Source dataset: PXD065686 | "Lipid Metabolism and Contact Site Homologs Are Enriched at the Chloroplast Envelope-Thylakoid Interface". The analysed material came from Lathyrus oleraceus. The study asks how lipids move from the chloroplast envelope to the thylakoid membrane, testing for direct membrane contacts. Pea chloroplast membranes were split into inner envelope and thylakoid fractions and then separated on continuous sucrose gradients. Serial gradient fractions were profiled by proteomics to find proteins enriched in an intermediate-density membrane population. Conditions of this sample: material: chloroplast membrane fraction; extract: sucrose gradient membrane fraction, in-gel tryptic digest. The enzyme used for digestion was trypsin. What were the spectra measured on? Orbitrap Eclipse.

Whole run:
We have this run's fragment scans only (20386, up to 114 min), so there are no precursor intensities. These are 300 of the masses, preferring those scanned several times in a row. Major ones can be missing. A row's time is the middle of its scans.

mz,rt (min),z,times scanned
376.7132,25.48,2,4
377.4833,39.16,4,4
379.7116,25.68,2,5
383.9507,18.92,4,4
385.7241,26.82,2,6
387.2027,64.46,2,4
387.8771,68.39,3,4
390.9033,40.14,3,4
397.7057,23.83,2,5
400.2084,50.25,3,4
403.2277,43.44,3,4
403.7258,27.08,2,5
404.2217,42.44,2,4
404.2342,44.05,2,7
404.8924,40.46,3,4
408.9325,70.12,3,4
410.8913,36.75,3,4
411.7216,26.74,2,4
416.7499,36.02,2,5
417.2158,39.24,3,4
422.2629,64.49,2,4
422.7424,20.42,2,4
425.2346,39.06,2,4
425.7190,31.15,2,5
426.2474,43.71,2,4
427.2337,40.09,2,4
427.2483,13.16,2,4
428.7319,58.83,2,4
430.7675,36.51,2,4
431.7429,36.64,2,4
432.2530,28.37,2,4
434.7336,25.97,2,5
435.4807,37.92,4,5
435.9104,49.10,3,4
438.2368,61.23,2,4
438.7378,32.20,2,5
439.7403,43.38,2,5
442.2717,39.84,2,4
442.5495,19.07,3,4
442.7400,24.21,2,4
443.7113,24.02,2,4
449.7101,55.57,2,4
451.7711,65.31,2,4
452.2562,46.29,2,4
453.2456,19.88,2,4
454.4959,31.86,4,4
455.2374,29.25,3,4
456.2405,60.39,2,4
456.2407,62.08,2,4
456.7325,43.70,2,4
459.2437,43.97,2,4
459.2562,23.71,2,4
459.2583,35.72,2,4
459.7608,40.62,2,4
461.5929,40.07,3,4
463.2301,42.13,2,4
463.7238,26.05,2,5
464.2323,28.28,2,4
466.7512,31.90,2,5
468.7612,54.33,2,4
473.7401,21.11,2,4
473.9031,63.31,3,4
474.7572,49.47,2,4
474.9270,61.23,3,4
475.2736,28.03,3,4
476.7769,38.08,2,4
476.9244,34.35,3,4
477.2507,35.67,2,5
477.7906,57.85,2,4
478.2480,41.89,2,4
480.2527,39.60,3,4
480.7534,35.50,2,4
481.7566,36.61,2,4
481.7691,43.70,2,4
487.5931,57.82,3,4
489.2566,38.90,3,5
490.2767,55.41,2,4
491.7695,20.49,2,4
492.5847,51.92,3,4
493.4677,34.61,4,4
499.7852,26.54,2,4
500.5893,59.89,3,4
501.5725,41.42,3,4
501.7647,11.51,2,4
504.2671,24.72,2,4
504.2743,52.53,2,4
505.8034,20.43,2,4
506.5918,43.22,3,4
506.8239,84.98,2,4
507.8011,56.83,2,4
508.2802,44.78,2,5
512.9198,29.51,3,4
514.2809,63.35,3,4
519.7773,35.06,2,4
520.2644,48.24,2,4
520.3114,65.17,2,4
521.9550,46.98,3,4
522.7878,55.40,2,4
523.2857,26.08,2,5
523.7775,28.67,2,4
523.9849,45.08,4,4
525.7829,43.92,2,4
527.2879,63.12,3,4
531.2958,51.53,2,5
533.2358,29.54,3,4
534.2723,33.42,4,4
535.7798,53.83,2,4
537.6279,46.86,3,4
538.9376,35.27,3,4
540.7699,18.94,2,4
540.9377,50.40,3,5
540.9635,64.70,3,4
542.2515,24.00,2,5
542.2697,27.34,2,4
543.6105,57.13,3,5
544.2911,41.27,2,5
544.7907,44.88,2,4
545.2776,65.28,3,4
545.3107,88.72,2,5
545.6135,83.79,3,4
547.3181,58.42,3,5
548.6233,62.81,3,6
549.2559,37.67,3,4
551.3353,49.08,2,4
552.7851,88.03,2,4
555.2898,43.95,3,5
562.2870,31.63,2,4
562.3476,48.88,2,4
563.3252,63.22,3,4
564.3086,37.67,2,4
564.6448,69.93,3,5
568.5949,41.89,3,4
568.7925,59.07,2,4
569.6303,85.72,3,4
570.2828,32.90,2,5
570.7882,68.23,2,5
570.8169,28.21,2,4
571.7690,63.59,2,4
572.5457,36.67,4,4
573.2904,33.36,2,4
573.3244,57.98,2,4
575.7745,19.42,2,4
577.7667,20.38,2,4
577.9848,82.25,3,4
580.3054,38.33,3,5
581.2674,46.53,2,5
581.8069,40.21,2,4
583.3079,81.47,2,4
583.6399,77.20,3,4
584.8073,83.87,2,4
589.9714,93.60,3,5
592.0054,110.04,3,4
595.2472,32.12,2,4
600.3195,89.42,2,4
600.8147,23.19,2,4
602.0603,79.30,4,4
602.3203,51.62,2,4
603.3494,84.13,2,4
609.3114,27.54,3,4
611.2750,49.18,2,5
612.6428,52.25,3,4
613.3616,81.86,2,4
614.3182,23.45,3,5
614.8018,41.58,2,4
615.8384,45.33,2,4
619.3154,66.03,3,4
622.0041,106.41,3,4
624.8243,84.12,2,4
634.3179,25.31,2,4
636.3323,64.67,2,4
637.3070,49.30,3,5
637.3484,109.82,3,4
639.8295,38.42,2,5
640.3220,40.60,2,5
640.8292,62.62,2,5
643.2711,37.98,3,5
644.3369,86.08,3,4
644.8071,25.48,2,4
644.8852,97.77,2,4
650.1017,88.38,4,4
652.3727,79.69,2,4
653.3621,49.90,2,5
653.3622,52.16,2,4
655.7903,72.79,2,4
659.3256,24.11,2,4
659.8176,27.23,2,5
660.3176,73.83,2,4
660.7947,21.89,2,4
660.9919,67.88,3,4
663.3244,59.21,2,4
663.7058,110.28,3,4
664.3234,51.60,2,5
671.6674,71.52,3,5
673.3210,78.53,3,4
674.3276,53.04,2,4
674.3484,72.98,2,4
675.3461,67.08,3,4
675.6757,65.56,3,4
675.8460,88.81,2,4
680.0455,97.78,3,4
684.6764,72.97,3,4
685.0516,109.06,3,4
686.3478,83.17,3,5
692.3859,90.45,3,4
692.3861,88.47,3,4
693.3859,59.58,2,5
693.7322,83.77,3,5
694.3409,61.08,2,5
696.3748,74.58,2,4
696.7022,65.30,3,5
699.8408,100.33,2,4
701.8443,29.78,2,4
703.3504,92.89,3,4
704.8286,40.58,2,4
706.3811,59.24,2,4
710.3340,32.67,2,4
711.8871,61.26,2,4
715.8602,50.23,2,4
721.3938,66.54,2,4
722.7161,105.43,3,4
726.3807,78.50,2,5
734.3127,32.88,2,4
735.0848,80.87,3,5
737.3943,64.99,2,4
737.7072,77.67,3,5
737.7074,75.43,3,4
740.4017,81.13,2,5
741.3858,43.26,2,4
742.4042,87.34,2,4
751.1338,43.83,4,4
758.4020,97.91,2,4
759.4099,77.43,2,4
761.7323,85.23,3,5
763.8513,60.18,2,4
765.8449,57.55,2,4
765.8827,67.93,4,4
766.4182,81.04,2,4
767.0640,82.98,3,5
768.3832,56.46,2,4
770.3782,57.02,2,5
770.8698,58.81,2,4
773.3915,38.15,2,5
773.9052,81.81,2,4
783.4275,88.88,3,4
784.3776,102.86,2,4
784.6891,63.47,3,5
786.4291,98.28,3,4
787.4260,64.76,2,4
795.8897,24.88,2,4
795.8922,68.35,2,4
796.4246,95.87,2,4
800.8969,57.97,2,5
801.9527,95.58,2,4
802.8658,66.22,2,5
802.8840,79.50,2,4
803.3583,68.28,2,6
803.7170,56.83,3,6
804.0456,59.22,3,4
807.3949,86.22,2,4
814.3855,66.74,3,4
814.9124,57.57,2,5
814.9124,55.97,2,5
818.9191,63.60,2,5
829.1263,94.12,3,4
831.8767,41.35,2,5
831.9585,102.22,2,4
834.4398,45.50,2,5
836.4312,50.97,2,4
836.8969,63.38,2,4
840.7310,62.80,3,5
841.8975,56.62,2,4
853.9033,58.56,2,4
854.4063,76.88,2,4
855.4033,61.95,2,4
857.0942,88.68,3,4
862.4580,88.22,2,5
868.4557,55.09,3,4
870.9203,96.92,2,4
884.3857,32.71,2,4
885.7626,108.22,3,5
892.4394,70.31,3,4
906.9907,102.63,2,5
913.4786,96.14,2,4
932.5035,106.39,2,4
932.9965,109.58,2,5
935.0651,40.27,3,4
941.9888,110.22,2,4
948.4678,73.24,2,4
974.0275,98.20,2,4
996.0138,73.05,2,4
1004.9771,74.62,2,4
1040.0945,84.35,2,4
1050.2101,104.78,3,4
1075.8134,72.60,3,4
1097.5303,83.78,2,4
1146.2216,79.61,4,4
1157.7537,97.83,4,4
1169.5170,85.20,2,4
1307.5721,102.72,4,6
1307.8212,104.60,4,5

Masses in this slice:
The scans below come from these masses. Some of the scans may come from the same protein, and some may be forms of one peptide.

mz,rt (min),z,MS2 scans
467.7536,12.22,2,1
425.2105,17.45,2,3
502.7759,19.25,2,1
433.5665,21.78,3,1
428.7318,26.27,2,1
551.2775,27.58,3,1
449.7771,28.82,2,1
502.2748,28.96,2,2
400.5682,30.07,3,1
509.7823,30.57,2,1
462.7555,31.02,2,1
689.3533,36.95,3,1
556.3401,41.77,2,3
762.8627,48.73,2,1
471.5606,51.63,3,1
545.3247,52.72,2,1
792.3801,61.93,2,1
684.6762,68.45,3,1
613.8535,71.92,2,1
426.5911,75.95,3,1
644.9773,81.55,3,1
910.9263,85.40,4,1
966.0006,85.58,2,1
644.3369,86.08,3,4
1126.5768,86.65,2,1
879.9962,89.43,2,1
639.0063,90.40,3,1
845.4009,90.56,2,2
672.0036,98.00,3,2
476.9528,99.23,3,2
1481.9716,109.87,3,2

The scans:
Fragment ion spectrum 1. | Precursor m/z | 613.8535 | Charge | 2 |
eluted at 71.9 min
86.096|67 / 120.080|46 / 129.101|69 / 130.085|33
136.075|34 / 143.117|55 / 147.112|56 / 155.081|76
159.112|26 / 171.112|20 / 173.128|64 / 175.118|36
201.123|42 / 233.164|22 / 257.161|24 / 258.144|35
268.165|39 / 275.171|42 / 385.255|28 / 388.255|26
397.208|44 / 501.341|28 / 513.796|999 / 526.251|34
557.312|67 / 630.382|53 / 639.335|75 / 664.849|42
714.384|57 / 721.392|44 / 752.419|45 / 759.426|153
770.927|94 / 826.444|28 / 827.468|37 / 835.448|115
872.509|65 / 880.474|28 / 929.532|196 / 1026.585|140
Leading candidate: LSPGIEELIQK
Conf.: very strong
Could also be: -
From: phosphoserine phosphatase (KIW84_055677, A0A9D4WYH7)
Ion assignments: 86.10 (immonium L/I) | 129.10 (y1-H2O) | 130.09 (y1-NH3) | 143.12 (internal-GI-CO) | 147.11 (y1) | 155.08 (internal-PG) | 171.11 (internal-GI) | 173.13 (a2) | 201.12 (b2) | 257.16 (y2-H2O) | 258.14 (y2-NH3) | 268.17 (internal-PGI) | 275.17 (y2) | 388.26 (y3) | 397.21 (internal-PGIE) | 501.34 (y4) | 513.80 (y9++) | 526.25 (internal-PGIEE) | 557.31 (y10++) | 630.38 (y5) | 639.34 (internal-PGIEEL) | 759.43 (y6) | 872.51 (y7) | 929.53 (y8) | 1026.59 (y9)

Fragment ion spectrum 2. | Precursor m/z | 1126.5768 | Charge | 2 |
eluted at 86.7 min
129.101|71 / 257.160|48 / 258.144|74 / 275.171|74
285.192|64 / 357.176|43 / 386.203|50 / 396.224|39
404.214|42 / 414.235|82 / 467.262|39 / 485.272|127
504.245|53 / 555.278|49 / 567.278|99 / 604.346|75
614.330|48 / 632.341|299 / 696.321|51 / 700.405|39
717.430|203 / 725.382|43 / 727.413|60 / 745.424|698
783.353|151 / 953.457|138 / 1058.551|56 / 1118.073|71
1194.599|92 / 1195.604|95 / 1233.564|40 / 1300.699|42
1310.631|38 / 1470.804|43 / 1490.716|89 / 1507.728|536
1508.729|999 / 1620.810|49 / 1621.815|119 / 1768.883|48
Leading candidate: KGVEAFIPTDLQGLSEYEQK
Conf.: very strong
Could also be: -
From: malate dehydrogenase (nemdh, O81609)
Ion assignments: 129.10 (y1-H2O) | 257.16 (y2-H2O) | 258.14 (y2-NH3) | 275.17 (y2) | 285.19 (b3) | 357.18 (internal-DLQ) | 386.20 (y3-H2O) | 396.22 (b4-H2O) | 404.21 (y3) | 414.24 (b4) | 467.26 (b5-H2O) | 485.27 (b5) | 555.28 (internal-PTDLQ) | 567.28 (y4) | 604.35 (a6) | 614.33 (b6-H2O) | 632.34 (b6) | 696.32 (y5) | 717.43 (a7) | 727.41 (b7-H2O) | 745.42 (b7) | 783.35 (y6) | 953.46 (y8) | 1058.55 (b10) | 1194.60 (y10) | 1195.60 (y10 13C) | 1507.73 (y13) | 1620.81 (y14)

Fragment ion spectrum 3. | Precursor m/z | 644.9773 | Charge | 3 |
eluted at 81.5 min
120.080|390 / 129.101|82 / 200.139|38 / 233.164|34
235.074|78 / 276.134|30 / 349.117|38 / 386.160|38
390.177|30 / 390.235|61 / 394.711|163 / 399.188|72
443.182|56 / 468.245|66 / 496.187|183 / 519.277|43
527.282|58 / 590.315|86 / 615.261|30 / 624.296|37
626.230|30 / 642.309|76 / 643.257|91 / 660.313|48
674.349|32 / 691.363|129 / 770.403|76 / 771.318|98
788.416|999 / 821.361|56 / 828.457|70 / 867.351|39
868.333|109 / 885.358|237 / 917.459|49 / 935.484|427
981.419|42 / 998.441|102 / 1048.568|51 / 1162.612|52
Leading candidate: M(+15.99)SNFFQNIFPTAEKDK
Conf.: very strong
Could also be: -
From: Uncharacterized protein (KIW84_073526, A0A9D4ZVQ1)
Ion assignments: 120.08 (immonium F) | 129.10 (y1-H2O) | 235.07 (b2) | 276.13 (internal-FQ) | 349.12 (b3) | 390.18 (internal-FQN) | 390.24 (y3) | 394.71 (y7++) | 399.19 (internal-PTAE) | 468.25 (y8++) | 496.19 (b4) | 519.28 (y4) | 527.28 (internal-PTAEK) | 590.32 (y5) | 615.26 (a5) | 626.23 (b5-NH3) | 642.31 (internal-PTAEKD) | 643.26 (b5) | 691.36 (y6) | 770.40 (y7-H2O) | 771.32 (b6) | 788.42 (y7) | 821.36 (b7-CH4SO) | 867.35 (b7-H2O) | 868.33 (b7-NH3) | 885.36 (b7) | 935.48 (y8) | 981.42 (b8-NH3) | 998.44 (b8) | 1048.57 (y9) | 1162.61 (y10)

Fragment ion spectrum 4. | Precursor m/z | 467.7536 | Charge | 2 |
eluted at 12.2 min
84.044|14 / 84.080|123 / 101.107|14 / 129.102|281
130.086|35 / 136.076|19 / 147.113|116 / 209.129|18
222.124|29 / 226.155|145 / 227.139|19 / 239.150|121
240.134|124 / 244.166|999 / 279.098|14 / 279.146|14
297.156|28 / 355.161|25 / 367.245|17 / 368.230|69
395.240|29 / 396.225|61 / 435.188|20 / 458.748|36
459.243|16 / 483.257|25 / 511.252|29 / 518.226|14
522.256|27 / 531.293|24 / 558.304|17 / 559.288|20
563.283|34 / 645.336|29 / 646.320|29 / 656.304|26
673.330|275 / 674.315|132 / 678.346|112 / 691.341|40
Leading candidate: QKGVYDPK
Conf.: very strong
Could also be: -
From: malate dehydrogenase (nemdh, O81609)
Ion assignments: 84.04 (immonium Q-NH3) | 84.08 (immonium K-NH3) | 101.11 (immonium K) | 129.10 (y1-H2O) | 130.09 (y1-NH3) | 136.08 (immonium Y) | 147.11 (y1) | 226.16 (y2-H2O) | 227.14 (y2-NH3) | 239.15 (b2-H2O) | 240.13 (b2-NH3) | 244.17 (y2) | 279.10 (internal-YD) | 297.16 (b3-NH3) | 395.24 (b4-H2O) | 396.23 (b4-NH3) | 435.19 (internal-GVYD) | 458.75 (precursor-H2O++) | 459.24 (precursor-NH3++) | 522.26 (y4) | 558.30 (b5-H2O) | 559.29 (b5-NH3) | 673.33 (b6-H2O) | 674.32 (b6-NH3) | 678.35 (y6) | 691.34 (b6)

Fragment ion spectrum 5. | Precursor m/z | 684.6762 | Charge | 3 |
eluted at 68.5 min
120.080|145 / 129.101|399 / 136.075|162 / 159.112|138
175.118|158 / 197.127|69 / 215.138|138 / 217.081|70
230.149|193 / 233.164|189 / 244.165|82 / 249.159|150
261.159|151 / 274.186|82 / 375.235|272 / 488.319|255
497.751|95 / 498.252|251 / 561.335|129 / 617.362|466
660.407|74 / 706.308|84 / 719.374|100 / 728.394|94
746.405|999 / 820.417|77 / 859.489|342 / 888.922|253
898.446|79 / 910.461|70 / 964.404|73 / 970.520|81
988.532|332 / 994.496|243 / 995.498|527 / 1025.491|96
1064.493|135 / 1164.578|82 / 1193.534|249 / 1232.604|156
Leading candidate: TKPSASFTDEEIEELTVR
Conf.: very strong
Could also be: -
From: malate dehydrogenase (nemdh, O81609)
Ion assignments: 120.08 (immonium F) | 175.12 (y1) | 197.13 (internal-LT-H2O) | 215.14 (internal-LT) | 217.08 (internal-TD) | 230.15 (b2) | 274.19 (y2) | 375.24 (y3) | 488.32 (y4) | 617.36 (y5) | 719.37 (b7) | 728.39 (y6-H2O) | 746.41 (y6) | 820.42 (b8) | 859.49 (y7) | 970.52 (y8-H2O) | 988.53 (y8) | 1064.49 (b10) | 1193.53 (b11) | 1232.60 (y10)

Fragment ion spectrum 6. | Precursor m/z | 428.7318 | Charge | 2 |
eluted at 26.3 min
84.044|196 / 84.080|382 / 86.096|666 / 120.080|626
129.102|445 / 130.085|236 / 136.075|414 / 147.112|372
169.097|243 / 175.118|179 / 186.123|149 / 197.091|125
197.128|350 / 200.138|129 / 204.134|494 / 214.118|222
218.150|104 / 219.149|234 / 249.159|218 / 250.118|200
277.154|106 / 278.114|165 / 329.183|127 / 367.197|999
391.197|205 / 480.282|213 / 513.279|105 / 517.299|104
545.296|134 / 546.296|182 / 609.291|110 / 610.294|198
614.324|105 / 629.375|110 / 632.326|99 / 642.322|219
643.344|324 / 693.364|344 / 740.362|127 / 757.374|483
Leading candidate: VNYIYGK
Conf.: very strong
Could also be: -
From: FAD-binding domain-containing protein (KIW84_025148, A0A9D4YHF4)
Ion assignments: 84.08 (immonium K-NH3) | 86.10 (immonium L/I) | 129.10 (y1-H2O) | 130.09 (y1-NH3) | 136.08 (immonium Y) | 147.11 (y1) | 186.12 (a2) | 197.09 (b2-NH3) | 204.13 (y2) | 214.12 (b2) | 249.16 (internal-YI-CO) | 250.12 (internal-NY-CO) | 277.15 (internal-YI) | 278.11 (internal-NY) | 367.20 (y3) | 391.20 (internal-NYI) | 480.28 (y4) | 643.34 (y5) | 740.36 (y6-NH3)

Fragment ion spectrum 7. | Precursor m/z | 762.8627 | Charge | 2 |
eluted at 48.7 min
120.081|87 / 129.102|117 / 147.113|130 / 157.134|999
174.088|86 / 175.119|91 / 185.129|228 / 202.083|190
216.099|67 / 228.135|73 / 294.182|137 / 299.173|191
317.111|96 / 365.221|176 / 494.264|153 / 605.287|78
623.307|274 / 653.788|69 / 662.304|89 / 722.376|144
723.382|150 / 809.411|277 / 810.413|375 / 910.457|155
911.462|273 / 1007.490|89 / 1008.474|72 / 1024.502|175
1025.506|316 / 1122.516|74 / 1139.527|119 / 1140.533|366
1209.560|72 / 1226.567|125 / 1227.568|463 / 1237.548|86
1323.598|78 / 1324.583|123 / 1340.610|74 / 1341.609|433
Leading candidate: AINSDNTSVEEAFK
Conf.: very strong
Could also be: -
From: FAD-binding domain-containing protein (KIW84_025148, A0A9D4YHF4)
Ion assignments: 120.08 (immonium F) | 129.10 (y1-H2O) | 147.11 (y1) | 157.13 (a2) | 174.09 (internal-NS-CO) | 185.13 (b2) | 202.08 (internal-NS) | 216.10 (internal-NT) | 228.14 (internal-IN) | 294.18 (y2) | 299.17 (b3) | 317.11 (internal-NSD) | 365.22 (y3) | 494.26 (y4) | 623.31 (y5) | 722.38 (y6) | 809.41 (y7) | 910.46 (y8) | 1024.50 (y9) | 1139.53 (y10) | 1226.57 (y11) | 1340.61 (y12)

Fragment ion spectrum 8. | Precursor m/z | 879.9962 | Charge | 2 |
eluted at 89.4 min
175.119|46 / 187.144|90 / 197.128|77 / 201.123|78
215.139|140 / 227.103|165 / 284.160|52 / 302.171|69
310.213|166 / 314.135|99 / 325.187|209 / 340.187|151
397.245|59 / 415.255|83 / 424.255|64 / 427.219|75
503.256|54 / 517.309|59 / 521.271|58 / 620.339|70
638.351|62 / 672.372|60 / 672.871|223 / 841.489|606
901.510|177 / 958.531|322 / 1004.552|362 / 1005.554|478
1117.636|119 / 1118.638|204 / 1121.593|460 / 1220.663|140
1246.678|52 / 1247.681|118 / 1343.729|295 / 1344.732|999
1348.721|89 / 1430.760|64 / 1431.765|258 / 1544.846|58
Leading candidate: no confident match

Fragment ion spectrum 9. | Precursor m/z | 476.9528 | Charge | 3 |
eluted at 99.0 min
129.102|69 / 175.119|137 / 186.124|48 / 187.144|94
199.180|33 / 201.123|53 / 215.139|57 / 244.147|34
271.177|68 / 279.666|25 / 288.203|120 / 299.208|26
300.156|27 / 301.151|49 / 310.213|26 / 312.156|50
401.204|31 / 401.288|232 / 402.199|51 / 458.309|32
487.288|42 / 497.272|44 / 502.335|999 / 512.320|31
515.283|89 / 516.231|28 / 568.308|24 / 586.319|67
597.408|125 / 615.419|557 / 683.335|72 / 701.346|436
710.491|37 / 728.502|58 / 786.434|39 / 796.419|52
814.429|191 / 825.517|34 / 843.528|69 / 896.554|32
Leading candidate: GKDTIADILTLIR
Conf.: very strong
Could also be: -
From: Small ribosomal subunit protein uS8c (rps8, D5MAM5)
Ion assignments: 175.12 (y1) | 186.12 (b2) | 187.14 (internal-TI-CO) | 215.14 (internal-TI) | 271.18 (y2-NH3) | 288.20 (y2) | 299.21 (y5-H2O++) | 300.16 (internal-IAD) | 301.15 (b3) | 401.20 (internal-DTIA) | 401.29 (y3) | 402.20 (b4) | 487.29 (a5) | 497.27 (b5-H2O) | 502.34 (y4) | 515.28 (b5) | 568.31 (b6-H2O) | 586.32 (b6) | 597.41 (y5-H2O) | 615.42 (y5) | 683.34 (b7-H2O) | 701.35 (b7) | 710.49 (y6-H2O) | 728.50 (y6) | 786.43 (a8) | 796.42 (b8-H2O) | 814.43 (b8) | 825.52 (y7-H2O) | 843.53 (y7) | 896.55 (y8-H2O)

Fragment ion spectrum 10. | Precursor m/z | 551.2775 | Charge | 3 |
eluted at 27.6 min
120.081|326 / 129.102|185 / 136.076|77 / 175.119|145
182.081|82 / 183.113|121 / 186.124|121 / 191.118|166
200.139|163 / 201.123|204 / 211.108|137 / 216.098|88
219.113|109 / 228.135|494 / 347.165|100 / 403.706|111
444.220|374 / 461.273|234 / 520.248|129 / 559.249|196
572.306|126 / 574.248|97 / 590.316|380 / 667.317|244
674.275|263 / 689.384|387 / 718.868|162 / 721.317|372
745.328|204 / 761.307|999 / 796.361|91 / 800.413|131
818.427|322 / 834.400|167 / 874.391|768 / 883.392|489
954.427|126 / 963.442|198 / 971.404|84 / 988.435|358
Leading candidate: SQDKDFLEVEGKEK
Conf.: very strong
Could also be: -
From: Rhodanese-like domain-containing protein 10 (KIW84_076704, A0A9D4VZX6)
Ion assignments: 120.08 (immonium F) | 129.10 (y1-H2O) | 216.10 (b2) | 461.27 (y4) | 572.31 (y5-H2O) | 574.25 (b5) | 590.32 (y5) | 689.38 (y6) | 718.87 (y12++) | 721.32 (b6) | 800.41 (y7-H2O) | 818.43 (y7) | 834.40 (b7) | 963.44 (b8)
Looks chimeric with: INISDDGPDR (2+, m/z 551.26): 175.12 (y1) | 228.14 (b2) | 444.22 (y4) | 559.25 (y5) | 674.28 (y6) | 761.31 (y7) | 874.39 (y8) | 988.44 (y9)

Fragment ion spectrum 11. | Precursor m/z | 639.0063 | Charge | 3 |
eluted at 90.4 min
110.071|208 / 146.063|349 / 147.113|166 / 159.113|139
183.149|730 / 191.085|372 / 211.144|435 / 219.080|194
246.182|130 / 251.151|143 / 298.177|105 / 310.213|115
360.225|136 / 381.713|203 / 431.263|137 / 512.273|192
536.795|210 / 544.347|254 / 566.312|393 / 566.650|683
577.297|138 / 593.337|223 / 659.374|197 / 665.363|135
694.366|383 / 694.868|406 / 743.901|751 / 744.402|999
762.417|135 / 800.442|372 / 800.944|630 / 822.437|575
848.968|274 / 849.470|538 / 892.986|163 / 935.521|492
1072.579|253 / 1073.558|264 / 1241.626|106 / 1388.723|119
Leading candidate: MSPLVSDLHLYDIANVK
Conf.: very strong
Could also be: -
From: malate dehydrogenase (nemdh, O81609)
Ion assignments: 110.07 (immonium H) | 147.11 (y1) | 183.15 (internal-PL-CO) | 191.09 (a2) | 211.14 (internal-PL) | 219.08 (b2) | 246.18 (y2) | 251.15 (internal-LH) | 298.18 (internal-SPL) | 310.21 (internal-PLV) | 360.23 (y3) | 431.26 (y4) | 512.27 (internal-PLVSD) | 536.80 (y9++) | 544.35 (y5) | 566.31 (y15+++) | 566.65 (y15+++ 13C) | 593.34 (y10++) | 659.37 (y6) | 694.37 (y12++) | 694.87 (y12++ 13C) | 743.90 (y13++) | 744.40 (y13++ 13C) | 800.44 (y14++) | 800.94 (y14++ 13C) | 822.44 (y7) | 848.97 (y15++) | 849.47 (y15++ 13C) | 935.52 (y8) | 1072.58 (y9)

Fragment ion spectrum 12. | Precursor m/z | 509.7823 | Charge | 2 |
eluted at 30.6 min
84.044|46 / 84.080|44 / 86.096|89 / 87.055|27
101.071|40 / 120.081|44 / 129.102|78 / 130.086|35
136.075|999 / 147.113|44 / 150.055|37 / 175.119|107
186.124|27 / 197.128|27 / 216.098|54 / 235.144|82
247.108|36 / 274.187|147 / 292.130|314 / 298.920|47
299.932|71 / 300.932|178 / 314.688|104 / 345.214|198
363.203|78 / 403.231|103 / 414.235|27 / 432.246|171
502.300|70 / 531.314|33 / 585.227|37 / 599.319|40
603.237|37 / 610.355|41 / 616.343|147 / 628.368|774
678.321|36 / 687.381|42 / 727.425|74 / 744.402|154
Leading candidate: AGYVPVSPTK
Conf.: very strong
Could also be: -
From: FAD-binding domain-containing protein (KIW84_025148, A0A9D4YHF4)
Ion assignments: 84.08 (immonium K-NH3) | 101.07 (a2) | 129.10 (y1-H2O) | 130.09 (y1-NH3) | 136.08 (immonium Y) | 147.11 (y1) | 197.13 (internal-VP) | 292.13 (b3) | 314.69 (y6++) | 345.21 (y3) | 414.24 (y4-H2O) | 432.25 (y4) | 531.31 (y5) | 610.36 (y6-H2O) | 628.37 (y6)

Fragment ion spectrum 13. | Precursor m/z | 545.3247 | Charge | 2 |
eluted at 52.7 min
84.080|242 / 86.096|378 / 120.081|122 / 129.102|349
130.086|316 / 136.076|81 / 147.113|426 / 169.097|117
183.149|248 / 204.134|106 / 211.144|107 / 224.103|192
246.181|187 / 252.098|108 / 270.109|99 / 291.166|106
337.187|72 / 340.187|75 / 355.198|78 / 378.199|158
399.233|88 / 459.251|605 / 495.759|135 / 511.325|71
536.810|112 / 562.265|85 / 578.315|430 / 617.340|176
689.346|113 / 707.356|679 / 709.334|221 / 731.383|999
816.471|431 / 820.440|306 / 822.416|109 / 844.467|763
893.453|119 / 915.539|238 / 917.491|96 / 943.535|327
Leading candidate: RIEFANLVK
Conf.: very strong
Could also be: -
From: 4-hydroxy-tetrahydrodipicolinate synthase (KIW84_033796, A0A9D4Y2C1)
Ion assignments: 84.08 (immonium K-NH3) | 86.10 (immonium L/I) | 120.08 (immonium F) | 129.10 (y1-H2O) | 130.09 (y1-NH3) | 147.11 (y1) | 246.18 (y2) | 399.23 (b3) | 536.81 (precursor-NH3++) | 617.34 (b5) | 731.38 (b6) | 816.47 (a7) | 844.47 (b7) | 915.54 (a8) | 943.54 (b8)
Looks chimeric with: VPAIFASC(+57.02)PK (2+, m/z 545.29): 562.27 (y5) | 709.33 (y6) | 822.42 (y7) | 893.45 (y8)

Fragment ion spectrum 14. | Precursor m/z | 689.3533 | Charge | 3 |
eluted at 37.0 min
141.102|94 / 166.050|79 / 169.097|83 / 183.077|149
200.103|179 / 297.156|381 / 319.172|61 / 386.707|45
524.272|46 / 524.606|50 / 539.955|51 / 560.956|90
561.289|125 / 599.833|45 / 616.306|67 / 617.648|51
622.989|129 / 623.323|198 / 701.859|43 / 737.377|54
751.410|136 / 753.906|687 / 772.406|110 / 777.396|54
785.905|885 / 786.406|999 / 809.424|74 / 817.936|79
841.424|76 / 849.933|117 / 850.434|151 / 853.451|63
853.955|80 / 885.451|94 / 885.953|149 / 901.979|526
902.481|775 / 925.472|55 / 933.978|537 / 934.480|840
Leading candidate: AQPAQPAGM(+15.99)VLVDRPAEGSR
Conf.: very strong
Could also be: -
From: Ras- protein rhn1 (KIW84_021422, A0A9D4YDI4)
Ion assignments: 183.08 (b2-NH3) | 200.10 (b2) | 297.16 (b3) | 319.17 (y3) | 386.71 (y7++) | 599.83 (y11++) | 616.31 (y6) | 622.99 (y18+++) | 623.32 (y18+++ 13C) | 701.86 (y13++) | 737.38 (y14++) | 753.91 (y15-CH4SO++) | 772.41 (y7) | 777.40 (y15-NH3++) | 785.91 (y15++) | 786.41 (y15++ 13C) | 817.94 (y16-CH4SO++) | 841.42 (y16-NH3++) | 849.93 (y16++) | 850.43 (y16++ 13C) | 853.45 (y17-CH4SO++) | 853.96 (y17-CH4SO++ 13C) | 885.45 (y17++) | 885.95 (y17++ 13C) | 901.98 (y18-CH4SO++) | 902.48 (y18-CH4SO++ 13C) | 925.47 (y18-NH3++) | 933.98 (y18++) | 934.48 (y18++ 13C)

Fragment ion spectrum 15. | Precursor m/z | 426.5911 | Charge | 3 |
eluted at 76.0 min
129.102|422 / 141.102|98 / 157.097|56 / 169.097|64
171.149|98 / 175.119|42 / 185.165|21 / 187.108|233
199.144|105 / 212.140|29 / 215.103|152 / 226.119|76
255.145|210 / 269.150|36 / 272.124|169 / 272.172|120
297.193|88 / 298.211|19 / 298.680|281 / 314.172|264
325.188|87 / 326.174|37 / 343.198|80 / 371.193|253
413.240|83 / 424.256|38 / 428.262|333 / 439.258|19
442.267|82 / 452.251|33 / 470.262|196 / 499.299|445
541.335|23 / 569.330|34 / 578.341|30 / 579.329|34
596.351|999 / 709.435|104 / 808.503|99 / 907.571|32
Leading candidate: GVDVVVIPAGVPR
Conf.: very strong
Could also be: -
From: malate dehydrogenase (nemdh, O81609)
Ion assignments: 129.10 (a2) | 141.10 (internal-PA-CO) | 157.10 (b2) | 169.10 (internal-PA) | 171.15 (internal-VV-CO) | 175.12 (y1) | 187.11 (internal-VD-CO) | 199.14 (internal-VV) | 215.10 (internal-VD) | 226.12 (internal-PAG) | 255.15 (y2-NH3) | 272.12 (b3) | 272.17 (y2) | 298.21 (internal-VVV) | 298.68 (y6++) | 314.17 (internal-VDV) | 325.19 (internal-PAGV) | 343.20 (a4) | 371.19 (b4) | 413.24 (internal-VDVV) | 428.26 (y4) | 442.27 (a5) | 452.25 (b5-H2O) | 470.26 (b5) | 499.30 (y5) | 541.34 (a6) | 569.33 (b6) | 579.33 (y6-NH3) | 596.35 (y6) | 709.44 (y7) | 808.50 (y8) | 907.57 (y9)

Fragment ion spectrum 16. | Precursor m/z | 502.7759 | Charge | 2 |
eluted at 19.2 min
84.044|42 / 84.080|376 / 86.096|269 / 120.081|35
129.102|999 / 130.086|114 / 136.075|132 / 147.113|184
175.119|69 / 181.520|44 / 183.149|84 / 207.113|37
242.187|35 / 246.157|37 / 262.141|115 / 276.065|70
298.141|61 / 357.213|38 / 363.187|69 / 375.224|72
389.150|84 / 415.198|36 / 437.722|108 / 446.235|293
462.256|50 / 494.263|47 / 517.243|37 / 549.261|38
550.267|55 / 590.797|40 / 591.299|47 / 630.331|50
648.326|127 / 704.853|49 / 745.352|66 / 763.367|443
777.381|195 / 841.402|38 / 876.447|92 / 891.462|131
Leading candidate: IKDC(+57.02)IIDK
Conf.: very strong
Could also be: -
From: Glucose-1-phosphate adenylyltransferase (KIW84_040216, A0A9D5AJT3)
Ion assignments: 84.08 (immonium K-NH3) | 86.10 (immonium L/I) | 129.10 (y1-H2O) | 130.09 (y1-NH3) | 147.11 (y1) | 242.19 (b2) | 262.14 (y2) | 276.07 (internal-DC(+57.02)) | 357.21 (b3) | 375.22 (y3) | 389.15 (internal-DC(+57.02)I) | 437.72 (y7-NH3++) | 446.24 (y7++) | 494.26 (precursor-NH3++) | 517.24 (b4) | 630.33 (b5) | 745.35 (y6-H2O) | 763.37 (y6) | 891.46 (y7)

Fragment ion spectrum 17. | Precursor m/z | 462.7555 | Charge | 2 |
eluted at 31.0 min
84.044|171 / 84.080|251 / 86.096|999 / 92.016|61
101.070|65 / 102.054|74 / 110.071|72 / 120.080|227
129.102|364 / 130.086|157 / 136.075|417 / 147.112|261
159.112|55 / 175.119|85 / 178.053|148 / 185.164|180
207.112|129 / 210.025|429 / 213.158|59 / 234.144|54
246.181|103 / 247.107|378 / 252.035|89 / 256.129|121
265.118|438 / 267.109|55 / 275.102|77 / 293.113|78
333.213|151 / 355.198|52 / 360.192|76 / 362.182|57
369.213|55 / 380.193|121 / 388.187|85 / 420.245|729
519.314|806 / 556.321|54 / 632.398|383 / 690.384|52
Leading candidate: EYIVSSVK
Conf.: very strong
Could also be: -
From: ER membrane protein complex subunit 10 (KIW84_033402, A0A9D4XWJ2)
Ion assignments: 84.04 (immonium E-H2O) | 84.08 (immonium K-NH3) | 86.10 (immonium L/I) | 102.05 (a1) | 129.10 (y1-H2O) | 130.09 (y1-NH3) | 136.08 (immonium Y) | 147.11 (y1) | 185.16 (internal-IV-CO) | 213.16 (internal-IV) | 246.18 (y2) | 265.12 (a2) | 275.10 (b2-H2O) | 293.11 (b2) | 333.21 (y3) | 388.19 (b3-H2O) | 420.25 (y4) | 519.31 (y5) | 632.40 (y6)

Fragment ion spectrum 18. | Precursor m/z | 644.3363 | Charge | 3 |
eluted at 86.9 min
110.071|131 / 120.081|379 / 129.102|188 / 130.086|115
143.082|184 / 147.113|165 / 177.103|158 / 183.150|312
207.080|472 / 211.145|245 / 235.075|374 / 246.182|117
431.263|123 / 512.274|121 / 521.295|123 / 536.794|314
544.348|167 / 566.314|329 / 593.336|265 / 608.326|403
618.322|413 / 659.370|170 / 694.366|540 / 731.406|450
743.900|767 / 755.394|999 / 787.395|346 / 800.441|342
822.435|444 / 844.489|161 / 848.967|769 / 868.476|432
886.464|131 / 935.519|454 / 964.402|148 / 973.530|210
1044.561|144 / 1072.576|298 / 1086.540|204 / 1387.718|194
Relative to scan 11, this peptide measures about 15.99 Da heavier. Recurring here: scan 11's y9, y9++, y10++, y12++, y13++, y14++, y15++ and y15+++. Moved by the same mass: scan 11's b2 to 235.08.
Leading candidate: M(+15.99)SPLVSDLHLYDIANVK
Conf.: very strong
Could also be: -
From: malate dehydrogenase (nemdh, O81609)
Ion assignments: 110.07 (immonium H) | 129.10 (y1-H2O) | 130.09 (y1-NH3) | 147.11 (y1) | 183.15 (internal-PL-CO) | 207.08 (a2) | 211.15 (internal-PL) | 235.08 (b2) | 246.18 (y2) | 431.26 (y4) | 512.27 (internal-PLVSD) | 536.79 (y9++) | 544.35 (y5) | 566.31 (y15+++) | 593.34 (y10++) | 659.37 (y6) | 694.37 (y12++) | 743.90 (y13++) | 800.44 (y14++) | 822.44 (y7) | 848.97 (y15++) | 935.52 (y8) | 1072.58 (y9) | 1387.72 (y12)
Looks chimeric with: ASGLKDSQVAEILNEISR (3+, m/z 644.01): 618.32 (y5) | 731.41 (y6) | 787.40 (b8) | 844.49 (y7) | 886.46 (b9) | 973.53 (y8) | 1086.54 (b11)

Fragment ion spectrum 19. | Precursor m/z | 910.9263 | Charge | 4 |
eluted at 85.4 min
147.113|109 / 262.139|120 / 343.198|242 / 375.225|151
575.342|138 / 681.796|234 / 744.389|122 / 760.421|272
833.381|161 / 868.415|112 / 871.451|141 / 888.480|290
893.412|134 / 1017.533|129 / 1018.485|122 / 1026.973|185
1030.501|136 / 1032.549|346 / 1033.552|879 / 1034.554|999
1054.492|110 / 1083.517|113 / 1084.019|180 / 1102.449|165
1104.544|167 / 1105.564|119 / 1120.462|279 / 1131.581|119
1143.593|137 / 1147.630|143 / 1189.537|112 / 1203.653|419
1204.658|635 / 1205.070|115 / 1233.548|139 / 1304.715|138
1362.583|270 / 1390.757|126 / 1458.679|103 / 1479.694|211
Leading candidate: EYAGRPDTDDIEILFDNKEDAESEQGQSLLDK
Conf.: strong
Could also be: -
From: DUF1995 domain-containing protein (KIW84_064050, A0A9D5A7L0)
Ion assignments: 147.11 (y1) | 262.14 (y2) | 343.20 (y6-H2O++) | 375.23 (y3) | 575.34 (y5) | 681.80 (b12++) | 760.42 (y7) | 868.42 (b15++) | 871.45 (y8-NH3) | 888.48 (y8) | 1026.97 (y18++) | 1083.52 (y19++) | 1084.02 (y19++ 13C) | 1102.45 (b10-H2O) | 1120.46 (b10) | 1233.55 (b11) | 1362.58 (b12)

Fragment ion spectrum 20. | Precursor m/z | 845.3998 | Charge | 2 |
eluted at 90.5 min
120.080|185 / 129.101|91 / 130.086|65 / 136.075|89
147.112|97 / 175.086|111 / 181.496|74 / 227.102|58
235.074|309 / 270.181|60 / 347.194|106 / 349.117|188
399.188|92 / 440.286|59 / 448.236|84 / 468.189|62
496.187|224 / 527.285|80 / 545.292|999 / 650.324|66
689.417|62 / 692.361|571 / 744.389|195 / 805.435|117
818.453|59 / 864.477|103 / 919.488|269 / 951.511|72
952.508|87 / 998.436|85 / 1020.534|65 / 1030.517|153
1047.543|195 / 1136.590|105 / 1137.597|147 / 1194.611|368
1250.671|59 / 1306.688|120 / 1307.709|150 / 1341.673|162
Relative to scan 3, the neutral mass is about 243.13 Da lighter. Recurring here: that scan's b2, b3, b4 and b8. Shifted by that mass: scan 3's y3 to 147.11 (y1 here), y5 to 347.19 (y3 here), y6 to 448.24 (y4 here), y7 to 545.29 (y5 here), y8 to 692.36 (y6 here).
Leading candidate: M(+15.99)SNFFQNIFPTAEK
Conf.: very strong
Could also be: -
From: Uncharacterized protein (KIW84_073526, A0A9D4ZVQ1)
Ion assignments: 120.08 (immonium F) | 129.10 (y1-H2O) | 130.09 (y1-NH3) | 147.11 (y1) | 235.07 (b2) | 347.19 (y3) | 349.12 (b3) | 399.19 (internal-PTAE) | 448.24 (y4) | 468.19 (a4) | 496.19 (b4) | 527.29 (y5-H2O) | 545.29 (y5) | 692.36 (y6) | 805.44 (y7) | 919.49 (y8) | 998.44 (b8) | 1030.52 (y9-NH3) | 1047.54 (y9) | 1194.61 (y10) | 1341.67 (y11)

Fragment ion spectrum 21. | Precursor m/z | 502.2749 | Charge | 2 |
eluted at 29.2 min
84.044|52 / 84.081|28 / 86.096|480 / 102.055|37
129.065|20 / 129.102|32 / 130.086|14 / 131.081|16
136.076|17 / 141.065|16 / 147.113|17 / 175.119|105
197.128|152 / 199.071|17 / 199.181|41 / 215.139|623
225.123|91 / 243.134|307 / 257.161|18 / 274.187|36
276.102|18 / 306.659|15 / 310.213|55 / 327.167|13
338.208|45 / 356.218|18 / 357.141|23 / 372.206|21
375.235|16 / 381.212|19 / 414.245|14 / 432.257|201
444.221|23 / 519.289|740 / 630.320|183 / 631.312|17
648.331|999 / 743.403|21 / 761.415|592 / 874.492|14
Leading candidate: ELIESGTVR
Conf.: very strong
Could also be: -
From: Rhodanese-like domain-containing protein 10 (KIW84_076704, A0A9D4VZX6)
Ion assignments: 84.04 (immonium E-H2O) | 86.10 (immonium L/I) | 102.06 (a1) | 175.12 (y1) | 215.14 (a2) | 225.12 (b2-H2O) | 243.13 (b2) | 257.16 (y2-NH3) | 274.19 (y2) | 338.21 (b3-H2O) | 356.22 (b3) | 372.21 (y7-H2O++) | 375.24 (y3) | 381.21 (y7++) | 414.25 (y4-H2O) | 432.26 (y4) | 519.29 (y5) | 630.32 (y6-H2O) | 648.33 (y6) | 743.40 (y7-H2O) | 761.42 (y7) | 874.49 (y8)

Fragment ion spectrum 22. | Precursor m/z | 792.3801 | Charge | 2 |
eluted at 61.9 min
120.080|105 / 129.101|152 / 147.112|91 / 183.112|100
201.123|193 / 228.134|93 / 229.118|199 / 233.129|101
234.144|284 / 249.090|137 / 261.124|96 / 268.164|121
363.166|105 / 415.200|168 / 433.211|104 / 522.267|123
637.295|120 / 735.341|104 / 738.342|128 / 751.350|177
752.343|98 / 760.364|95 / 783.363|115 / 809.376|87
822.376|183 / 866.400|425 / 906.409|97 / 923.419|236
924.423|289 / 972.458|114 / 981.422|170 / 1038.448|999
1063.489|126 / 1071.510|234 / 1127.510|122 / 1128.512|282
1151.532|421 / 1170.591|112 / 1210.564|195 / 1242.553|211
Leading candidate: ALTM(+15.99)IGDGATDFEAR
Conf.: strong
Could also be: -
From: phosphoserine phosphatase (KIW84_055677, A0A9D4WYH7)
Ion assignments: 120.08 (immonium F) | 249.09 (internal-TM(+15.99)) | 261.12 (internal-M(+15.99)I) | 268.16 (b3-H2O) | 415.20 (b4-H2O) | 433.21 (b4) | 522.27 (y4) | 637.30 (y5) | 738.34 (y6) | 783.36 (precursor-H2O++) | 809.38 (y7) | 866.40 (y8) | 981.42 (y9) | 1038.45 (y10) | 1151.53 (y11)

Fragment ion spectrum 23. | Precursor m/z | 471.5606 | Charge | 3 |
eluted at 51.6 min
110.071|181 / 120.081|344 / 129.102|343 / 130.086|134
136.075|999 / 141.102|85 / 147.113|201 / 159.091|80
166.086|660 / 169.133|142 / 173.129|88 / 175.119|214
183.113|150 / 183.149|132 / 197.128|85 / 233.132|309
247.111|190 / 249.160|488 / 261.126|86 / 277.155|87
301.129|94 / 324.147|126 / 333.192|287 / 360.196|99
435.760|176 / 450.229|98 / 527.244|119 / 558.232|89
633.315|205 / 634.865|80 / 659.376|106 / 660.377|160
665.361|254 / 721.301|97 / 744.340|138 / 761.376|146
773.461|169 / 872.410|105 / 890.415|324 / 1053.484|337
Leading candidate: VM(+15.99)LYEQYHWK
Conf.: very strong
Could also be: -
From: Uncharacterized protein (KIW84_061989, A0A9D5A582)
Ion assignments: 110.07 (immonium H) | 129.10 (y1-H2O) | 130.09 (y1-NH3) | 136.08 (immonium Y) | 147.11 (y1) | 159.09 (immonium W) | 183.11 (b2-CH4SO) | 233.13 (internal-M(+15.99)L-CO) | 247.11 (b2) | 249.16 (internal-LY-CO) | 261.13 (internal-M(+15.99)L) | 277.16 (internal-LY) | 301.13 (internal-YH) | 324.15 (internal-HW) | 333.19 (y2) | 360.20 (b3) | 450.23 (precursor-CH4SO+++) | 527.24 (y7++) | 558.23 (internal-EQYH) | 633.32 (y4) | 761.38 (y5) | 872.41 (y6-H2O) | 890.42 (y6) | 1053.48 (y7)

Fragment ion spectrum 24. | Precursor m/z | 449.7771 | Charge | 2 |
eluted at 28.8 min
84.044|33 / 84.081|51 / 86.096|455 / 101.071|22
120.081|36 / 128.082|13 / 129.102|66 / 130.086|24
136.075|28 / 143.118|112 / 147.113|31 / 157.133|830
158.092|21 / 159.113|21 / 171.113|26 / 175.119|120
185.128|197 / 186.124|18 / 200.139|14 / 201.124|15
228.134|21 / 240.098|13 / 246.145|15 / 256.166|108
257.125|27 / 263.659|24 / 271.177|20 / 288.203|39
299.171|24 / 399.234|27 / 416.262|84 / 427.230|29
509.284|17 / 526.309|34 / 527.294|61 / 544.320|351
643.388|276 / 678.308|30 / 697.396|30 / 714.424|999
Leading candidate: AIAVQQIR
Conf.: very strong
Could also be: -
From: phosphoserine phosphatase (KIW84_055677, A0A9D4WYH7)
Ion assignments: 84.04 (immonium Q-NH3) | 86.10 (immonium L/I) | 101.07 (immonium Q) | 143.12 (internal-AV-CO) | 157.13 (a2) | 158.09 (y1-NH3) | 171.11 (internal-AV) | 175.12 (y1) | 185.13 (b2) | 200.14 (internal-VQ-CO) | 228.13 (internal-VQ) | 256.17 (b3) | 257.13 (internal-QQ) | 271.18 (y2-NH3) | 288.20 (y2) | 299.17 (internal-AVQ) | 399.23 (y3-NH3) | 416.26 (y3) | 427.23 (internal-AVQQ) | 526.31 (y4-H2O) | 527.29 (y4-NH3) | 544.32 (y4) | 643.39 (y5) | 697.40 (y6-NH3) | 714.42 (y6)

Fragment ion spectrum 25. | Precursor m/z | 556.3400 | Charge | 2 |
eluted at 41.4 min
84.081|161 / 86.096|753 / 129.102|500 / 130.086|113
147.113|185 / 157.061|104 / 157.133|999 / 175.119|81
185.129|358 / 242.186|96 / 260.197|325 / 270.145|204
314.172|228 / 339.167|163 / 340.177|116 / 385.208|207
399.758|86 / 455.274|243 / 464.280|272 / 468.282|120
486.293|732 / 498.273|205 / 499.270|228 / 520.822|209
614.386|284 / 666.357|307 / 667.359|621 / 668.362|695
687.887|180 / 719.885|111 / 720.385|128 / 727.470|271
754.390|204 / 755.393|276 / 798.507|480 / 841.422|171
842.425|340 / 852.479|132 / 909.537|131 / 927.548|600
Leading candidate: ALEALKPELK
Conf.: very strong
Could also be: -
From: malate dehydrogenase (nemdh, O81609)
Ion assignments: 84.08 (immonium K-NH3) | 86.10 (immonium L/I) | 129.10 (y1-H2O) | 130.09 (y1-NH3) | 147.11 (y1) | 157.13 (a2) | 185.13 (b2) | 242.19 (y2-H2O) | 260.20 (y2) | 314.17 (b3) | 385.21 (b4) | 399.76 (y7++) | 455.27 (y8-H2O++) | 464.28 (y8++) | 468.28 (y4-H2O) | 486.29 (y4) | 520.82 (y9++) | 614.39 (y5) | 727.47 (y6) | 798.51 (y7) | 852.48 (b8) | 909.54 (y8-H2O) | 927.55 (y8)

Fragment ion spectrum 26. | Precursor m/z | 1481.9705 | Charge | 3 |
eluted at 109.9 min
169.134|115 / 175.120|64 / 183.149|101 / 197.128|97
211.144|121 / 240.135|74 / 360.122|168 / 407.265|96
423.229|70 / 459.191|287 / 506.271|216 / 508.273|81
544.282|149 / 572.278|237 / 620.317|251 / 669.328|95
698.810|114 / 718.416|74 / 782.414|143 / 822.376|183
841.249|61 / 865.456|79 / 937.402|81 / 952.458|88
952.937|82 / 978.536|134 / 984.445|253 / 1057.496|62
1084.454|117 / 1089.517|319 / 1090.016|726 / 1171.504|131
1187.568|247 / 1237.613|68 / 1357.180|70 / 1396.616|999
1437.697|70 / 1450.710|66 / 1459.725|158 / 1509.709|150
Leading candidate: no reliable match

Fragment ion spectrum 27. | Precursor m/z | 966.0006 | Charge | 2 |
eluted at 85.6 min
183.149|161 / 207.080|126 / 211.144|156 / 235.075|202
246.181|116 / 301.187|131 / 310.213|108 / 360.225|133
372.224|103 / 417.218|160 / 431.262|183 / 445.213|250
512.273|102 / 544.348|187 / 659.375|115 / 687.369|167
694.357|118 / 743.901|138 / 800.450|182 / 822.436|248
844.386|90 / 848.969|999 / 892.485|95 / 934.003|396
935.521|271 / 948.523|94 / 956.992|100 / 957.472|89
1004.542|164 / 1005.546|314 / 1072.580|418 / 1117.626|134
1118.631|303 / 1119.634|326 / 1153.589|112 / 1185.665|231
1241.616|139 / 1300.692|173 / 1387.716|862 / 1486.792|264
The same neutral mass as scan 18, in a different charge state. The peaks in common include that scan's y5, y6, y7, y8, y9, y12, y13++ and y15++.
Leading candidate: M(+15.99)SPLVSDLHLYDIANVK
Conf.: very strong
Could also be: -
From: malate dehydrogenase (nemdh, O81609)
Ion assignments: 183.15 (internal-PL-CO) | 207.08 (a2) | 211.14 (internal-PL) | 235.08 (b2) | 246.18 (y2) | 310.21 (internal-PLV) | 360.23 (y3) | 417.22 (a4) | 431.26 (y4) | 445.21 (b4) | 512.27 (internal-PLVSD) | 544.35 (y5) | 659.38 (y6) | 743.90 (y13++) | 822.44 (y7) | 848.97 (y15++) | 892.49 (y16++) | 934.00 (precursor-CH4SO++) | 935.52 (y8) | 956.99 (precursor-H2O++) | 1072.58 (y9) | 1185.67 (y10) | 1300.69 (y11) | 1387.72 (y12) | 1486.79 (y13)

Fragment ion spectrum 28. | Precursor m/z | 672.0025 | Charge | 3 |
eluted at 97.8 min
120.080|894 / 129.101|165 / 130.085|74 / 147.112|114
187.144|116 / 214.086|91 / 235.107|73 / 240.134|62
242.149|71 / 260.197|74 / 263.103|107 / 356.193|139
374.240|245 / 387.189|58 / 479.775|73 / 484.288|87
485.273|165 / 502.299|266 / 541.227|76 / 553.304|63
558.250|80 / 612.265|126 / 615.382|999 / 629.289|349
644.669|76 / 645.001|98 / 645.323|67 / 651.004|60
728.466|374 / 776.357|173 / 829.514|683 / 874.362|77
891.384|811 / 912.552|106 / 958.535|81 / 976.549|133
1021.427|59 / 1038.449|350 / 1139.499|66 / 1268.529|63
Leading candidate: KEEGNAFDFM(+15.99)TILQNLK
Conf.: very strong
Could also be: -
From: Uncharacterized protein (KIW84_073526, A0A9D4ZVQ1)
Ion assignments: 120.08 (immonium F) | 129.10 (y1-H2O) | 130.09 (y1-NH3) | 147.11 (y1) | 235.11 (internal-FD-CO) | 240.13 (b2-H2O) | 242.15 (internal-LQ) | 260.20 (y2) | 263.10 (internal-FD) | 356.19 (internal-LQN) | 374.24 (y3) | 387.19 (b3) | 479.78 (y8-H2O++) | 484.29 (y4-H2O) | 485.27 (y4-NH3) | 502.30 (y4) | 541.23 (b5-NH3) | 553.30 (y9-H2O++) | 558.25 (b5) | 612.27 (b6-NH3) | 615.38 (y5) | 629.29 (b6) | 728.47 (y6) | 776.36 (b7) | 829.51 (y7) | 874.36 (b8-NH3) | 891.38 (b8) | 912.55 (y8-CH4SO) | 958.54 (y8-H2O) | 976.55 (y8) | 1021.43 (b9-NH3) | 1038.45 (b9) | 1268.53 (b11-H2O)

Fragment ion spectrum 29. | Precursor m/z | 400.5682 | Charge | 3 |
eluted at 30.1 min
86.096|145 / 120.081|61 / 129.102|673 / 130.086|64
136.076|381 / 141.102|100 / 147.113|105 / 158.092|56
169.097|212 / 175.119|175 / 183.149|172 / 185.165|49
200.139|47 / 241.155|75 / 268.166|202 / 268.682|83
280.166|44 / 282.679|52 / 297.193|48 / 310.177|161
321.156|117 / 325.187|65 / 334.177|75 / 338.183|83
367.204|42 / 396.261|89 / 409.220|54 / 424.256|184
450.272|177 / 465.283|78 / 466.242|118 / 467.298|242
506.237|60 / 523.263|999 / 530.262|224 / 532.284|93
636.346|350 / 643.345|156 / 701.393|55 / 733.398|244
Leading candidate: AKPAVPLGGAYR
Conf.: very strong
Could also be: -
From: Glucose-1-phosphate adenylyltransferase (KIW84_040216, A0A9D5AJT3)
Ion assignments: 86.10 (immonium L/I) | 136.08 (immonium Y) | 141.10 (internal-PA-CO) | 158.09 (y1-NH3) | 169.10 (internal-PA) | 175.12 (y1) | 200.14 (b2) | 268.17 (internal-PAV) | 280.17 (b3-NH3) | 282.68 (b6++) | 297.19 (b3) | 321.16 (y2-NH3) | 325.19 (internal-PLGG) | 338.18 (y2) | 367.20 (y7++) | 396.26 (internal-KPAV) | 409.22 (y3) | 450.27 (b5-NH3) | 466.24 (y4) | 467.30 (b5) | 506.24 (y5-NH3) | 523.26 (y5) | 636.35 (y6) | 733.40 (y7)

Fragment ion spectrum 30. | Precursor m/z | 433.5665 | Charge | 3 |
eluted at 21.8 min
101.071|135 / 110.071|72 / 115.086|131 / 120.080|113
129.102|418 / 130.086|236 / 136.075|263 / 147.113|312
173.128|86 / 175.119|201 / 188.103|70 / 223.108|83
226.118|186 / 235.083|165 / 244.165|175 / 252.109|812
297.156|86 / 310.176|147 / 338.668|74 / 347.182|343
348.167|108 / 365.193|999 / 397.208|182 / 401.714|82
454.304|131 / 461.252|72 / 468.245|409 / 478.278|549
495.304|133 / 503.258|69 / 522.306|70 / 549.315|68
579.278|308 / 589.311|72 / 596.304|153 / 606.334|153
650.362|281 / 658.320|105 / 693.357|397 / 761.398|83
Leading candidate: NHILQPQASYK
Conf.: very strong
Could also be: -
From: malate dehydrogenase (nemdh, O81609)
Ion assignments: 101.07 (immonium Q) | 110.07 (immonium H) | 129.10 (y1-H2O) | 130.09 (y1-NH3) | 136.08 (immonium Y) | 147.11 (y1) | 226.12 (internal-QP) | 235.08 (b2-NH3) | 252.11 (b2) | 297.16 (internal-PQA) | 310.18 (y2) | 338.67 (y6-NH3++) | 347.18 (y6++) | 348.17 (b3-NH3) | 365.19 (b3) | 397.21 (y3) | 461.25 (b4-NH3) | 468.25 (y4) | 478.28 (b4) | 579.28 (y5-NH3) | 589.31 (b5-NH3) | 596.30 (y5) | 606.33 (b5) | 693.36 (y6)

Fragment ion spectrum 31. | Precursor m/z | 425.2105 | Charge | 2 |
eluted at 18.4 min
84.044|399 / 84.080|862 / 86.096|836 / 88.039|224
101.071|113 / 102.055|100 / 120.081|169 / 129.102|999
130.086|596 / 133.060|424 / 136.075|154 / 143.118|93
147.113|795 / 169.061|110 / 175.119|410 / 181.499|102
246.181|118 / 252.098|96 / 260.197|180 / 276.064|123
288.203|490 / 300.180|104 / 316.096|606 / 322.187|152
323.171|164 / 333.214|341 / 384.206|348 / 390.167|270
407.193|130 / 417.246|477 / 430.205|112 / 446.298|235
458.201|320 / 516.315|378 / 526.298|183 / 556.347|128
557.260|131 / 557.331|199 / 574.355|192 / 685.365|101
Leading candidate: DC(+57.02)QLSVK
Conf.: very strong
Could also be: -
From: ATP phosphoribosyltransferase (KIW84_015875, A0A9D5H1A3)
Ion assignments: 84.04 (immonium Q-NH3) | 84.08 (immonium K-NH3) | 86.10 (immonium L/I) | 88.04 (a1) | 101.07 (immonium Q) | 129.10 (y1-H2O) | 130.09 (y1-NH3) | 147.11 (y1) | 246.18 (y2) | 276.06 (b2) | 333.21 (y3) | 446.30 (y4) | 556.35 (y5-H2O) | 557.33 (y5-NH3) | 574.36 (y5)

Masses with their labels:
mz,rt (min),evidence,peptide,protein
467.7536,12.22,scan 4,QKGVYDPK,nemdh
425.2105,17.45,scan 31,DC(+57.02)QLSVK,ATP phosphoribosyltransferase (A0A9D5H1A3)
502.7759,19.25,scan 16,IKDC(+57.02)IIDK,Glucose-1-phosphate adenylyltransferase (A0A9D5AJT3)
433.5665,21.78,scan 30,NHILQPQASYK,nemdh
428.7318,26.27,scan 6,VNYIYGK,FAD-binding domain-containing protein (A0A9D4YHF4)
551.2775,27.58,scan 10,SQDKDFLEVEGKEK,Rhodanese-like domain-containing protein 10 (A0A9D4VZX6)
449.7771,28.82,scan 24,AIAVQQIR,phosphoserine phosphatase (A0A9D4WYH7)
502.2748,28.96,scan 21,ELIESGTVR,Rhodanese-like domain-containing protein 10 (A0A9D4VZX6)
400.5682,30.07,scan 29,AKPAVPLGGAYR,Glucose-1-phosphate adenylyltransferase (A0A9D5AJT3)
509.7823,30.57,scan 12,AGYVPVSPTK,FAD-binding domain-containing protein (A0A9D4YHF4)
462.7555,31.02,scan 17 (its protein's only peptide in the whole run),EYIVSSVK,ER membrane protein complex subunit 10 (A0A9D4XWJ2) (rests on one peptide)
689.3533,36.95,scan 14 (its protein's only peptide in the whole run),AQPAQPAGM(+15.99)VLVDRPAEGSR,Ras- protein rhn1 (A0A9D4YDI4) (rests on one peptide)
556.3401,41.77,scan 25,ALEALKPELK,nemdh
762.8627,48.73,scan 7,AINSDNTSVEEAFK,FAD-binding domain-containing protein (A0A9D4YHF4)
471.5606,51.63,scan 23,VM(+15.99)LYEQYHWK,Uncharacterized protein (A0A9D5A582)
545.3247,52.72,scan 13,RIEFANLVK,4-hydroxy-tetrahydrodipicolinate synthase (A0A9D4Y2C1)
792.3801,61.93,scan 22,ALTM(+15.99)IGDGATDFEAR,phosphoserine phosphatase (A0A9D4WYH7)
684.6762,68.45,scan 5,TKPSASFTDEEIEELTVR,nemdh
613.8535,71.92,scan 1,LSPGIEELIQK,phosphoserine phosphatase (A0A9D4WYH7)
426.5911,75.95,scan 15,GVDVVVIPAGVPR,nemdh
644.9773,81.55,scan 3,M(+15.99)SNFFQNIFPTAEKDK,Uncharacterized protein (A0A9D4ZVQ1)
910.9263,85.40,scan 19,EYAGRPDTDDIEILFDNKEDAESEQGQSLLDK,DUF1995 domain-containing protein (A0A9D5A7L0)
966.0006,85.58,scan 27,M(+15.99)SPLVSDLHLYDIANVK,nemdh
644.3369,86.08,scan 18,M(+15.99)SPLVSDLHLYDIANVK,nemdh
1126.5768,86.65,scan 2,KGVEAFIPTDLQGLSEYEQK,nemdh
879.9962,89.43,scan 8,unknown,-
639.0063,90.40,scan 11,MSPLVSDLHLYDIANVK,nemdh
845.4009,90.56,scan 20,M(+15.99)SNFFQNIFPTAEK,Uncharacterized protein (A0A9D4ZVQ1)
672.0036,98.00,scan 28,KEEGNAFDFM(+15.99)TILQNLK,Uncharacterized protein (A0A9D4ZVQ1)
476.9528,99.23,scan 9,GKDTIADILTLIR,rps8
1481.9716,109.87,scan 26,unknown,-

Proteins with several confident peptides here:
- Scans 1, 22 and 24: 3 peptides of phosphoserine phosphatase (KIW84_055677, A0A9D4WYH7). These scans cover residues 158-168, 230-237 and 244-258 of its 297 residues.
- Scans 2, 4, 5, 11, 15, 18, 25, 27 and 30: 7 peptides of malate dehydrogenase (nemdh, O81609). These scans cover residues 71-81, 101-117, 147-159, 212-219, 267-284 and 352-381 of its 398 residues.
- Scans 3, 20 and 28: 3 peptides of Uncharacterized protein (KIW84_073526, A0A9D4ZVQ1). These scans cover residues 228-244 and 254-269 of its 306 residues.
- Scans 6, 7 and 12: 3 peptides of FAD-binding domain-containing protein (KIW84_025148, A0A9D4YHF4). These scans cover residues 234-240, 244-253 and 360-373 of its 433 residues.
- Scans 10 and 21: 2 peptides of Rhodanese-like domain-containing protein 10 (KIW84_076704, A0A9D4VZX6). These scans cover residues 46-54 and 181-194 of its 219 residues.
- Scans 16 and 29: 2 peptides of Glucose-1-phosphate adenylyltransferase (KIW84_040216, A0A9D5AJT3). These scans cover residues 109-120 and 467-474 of its 521 residues.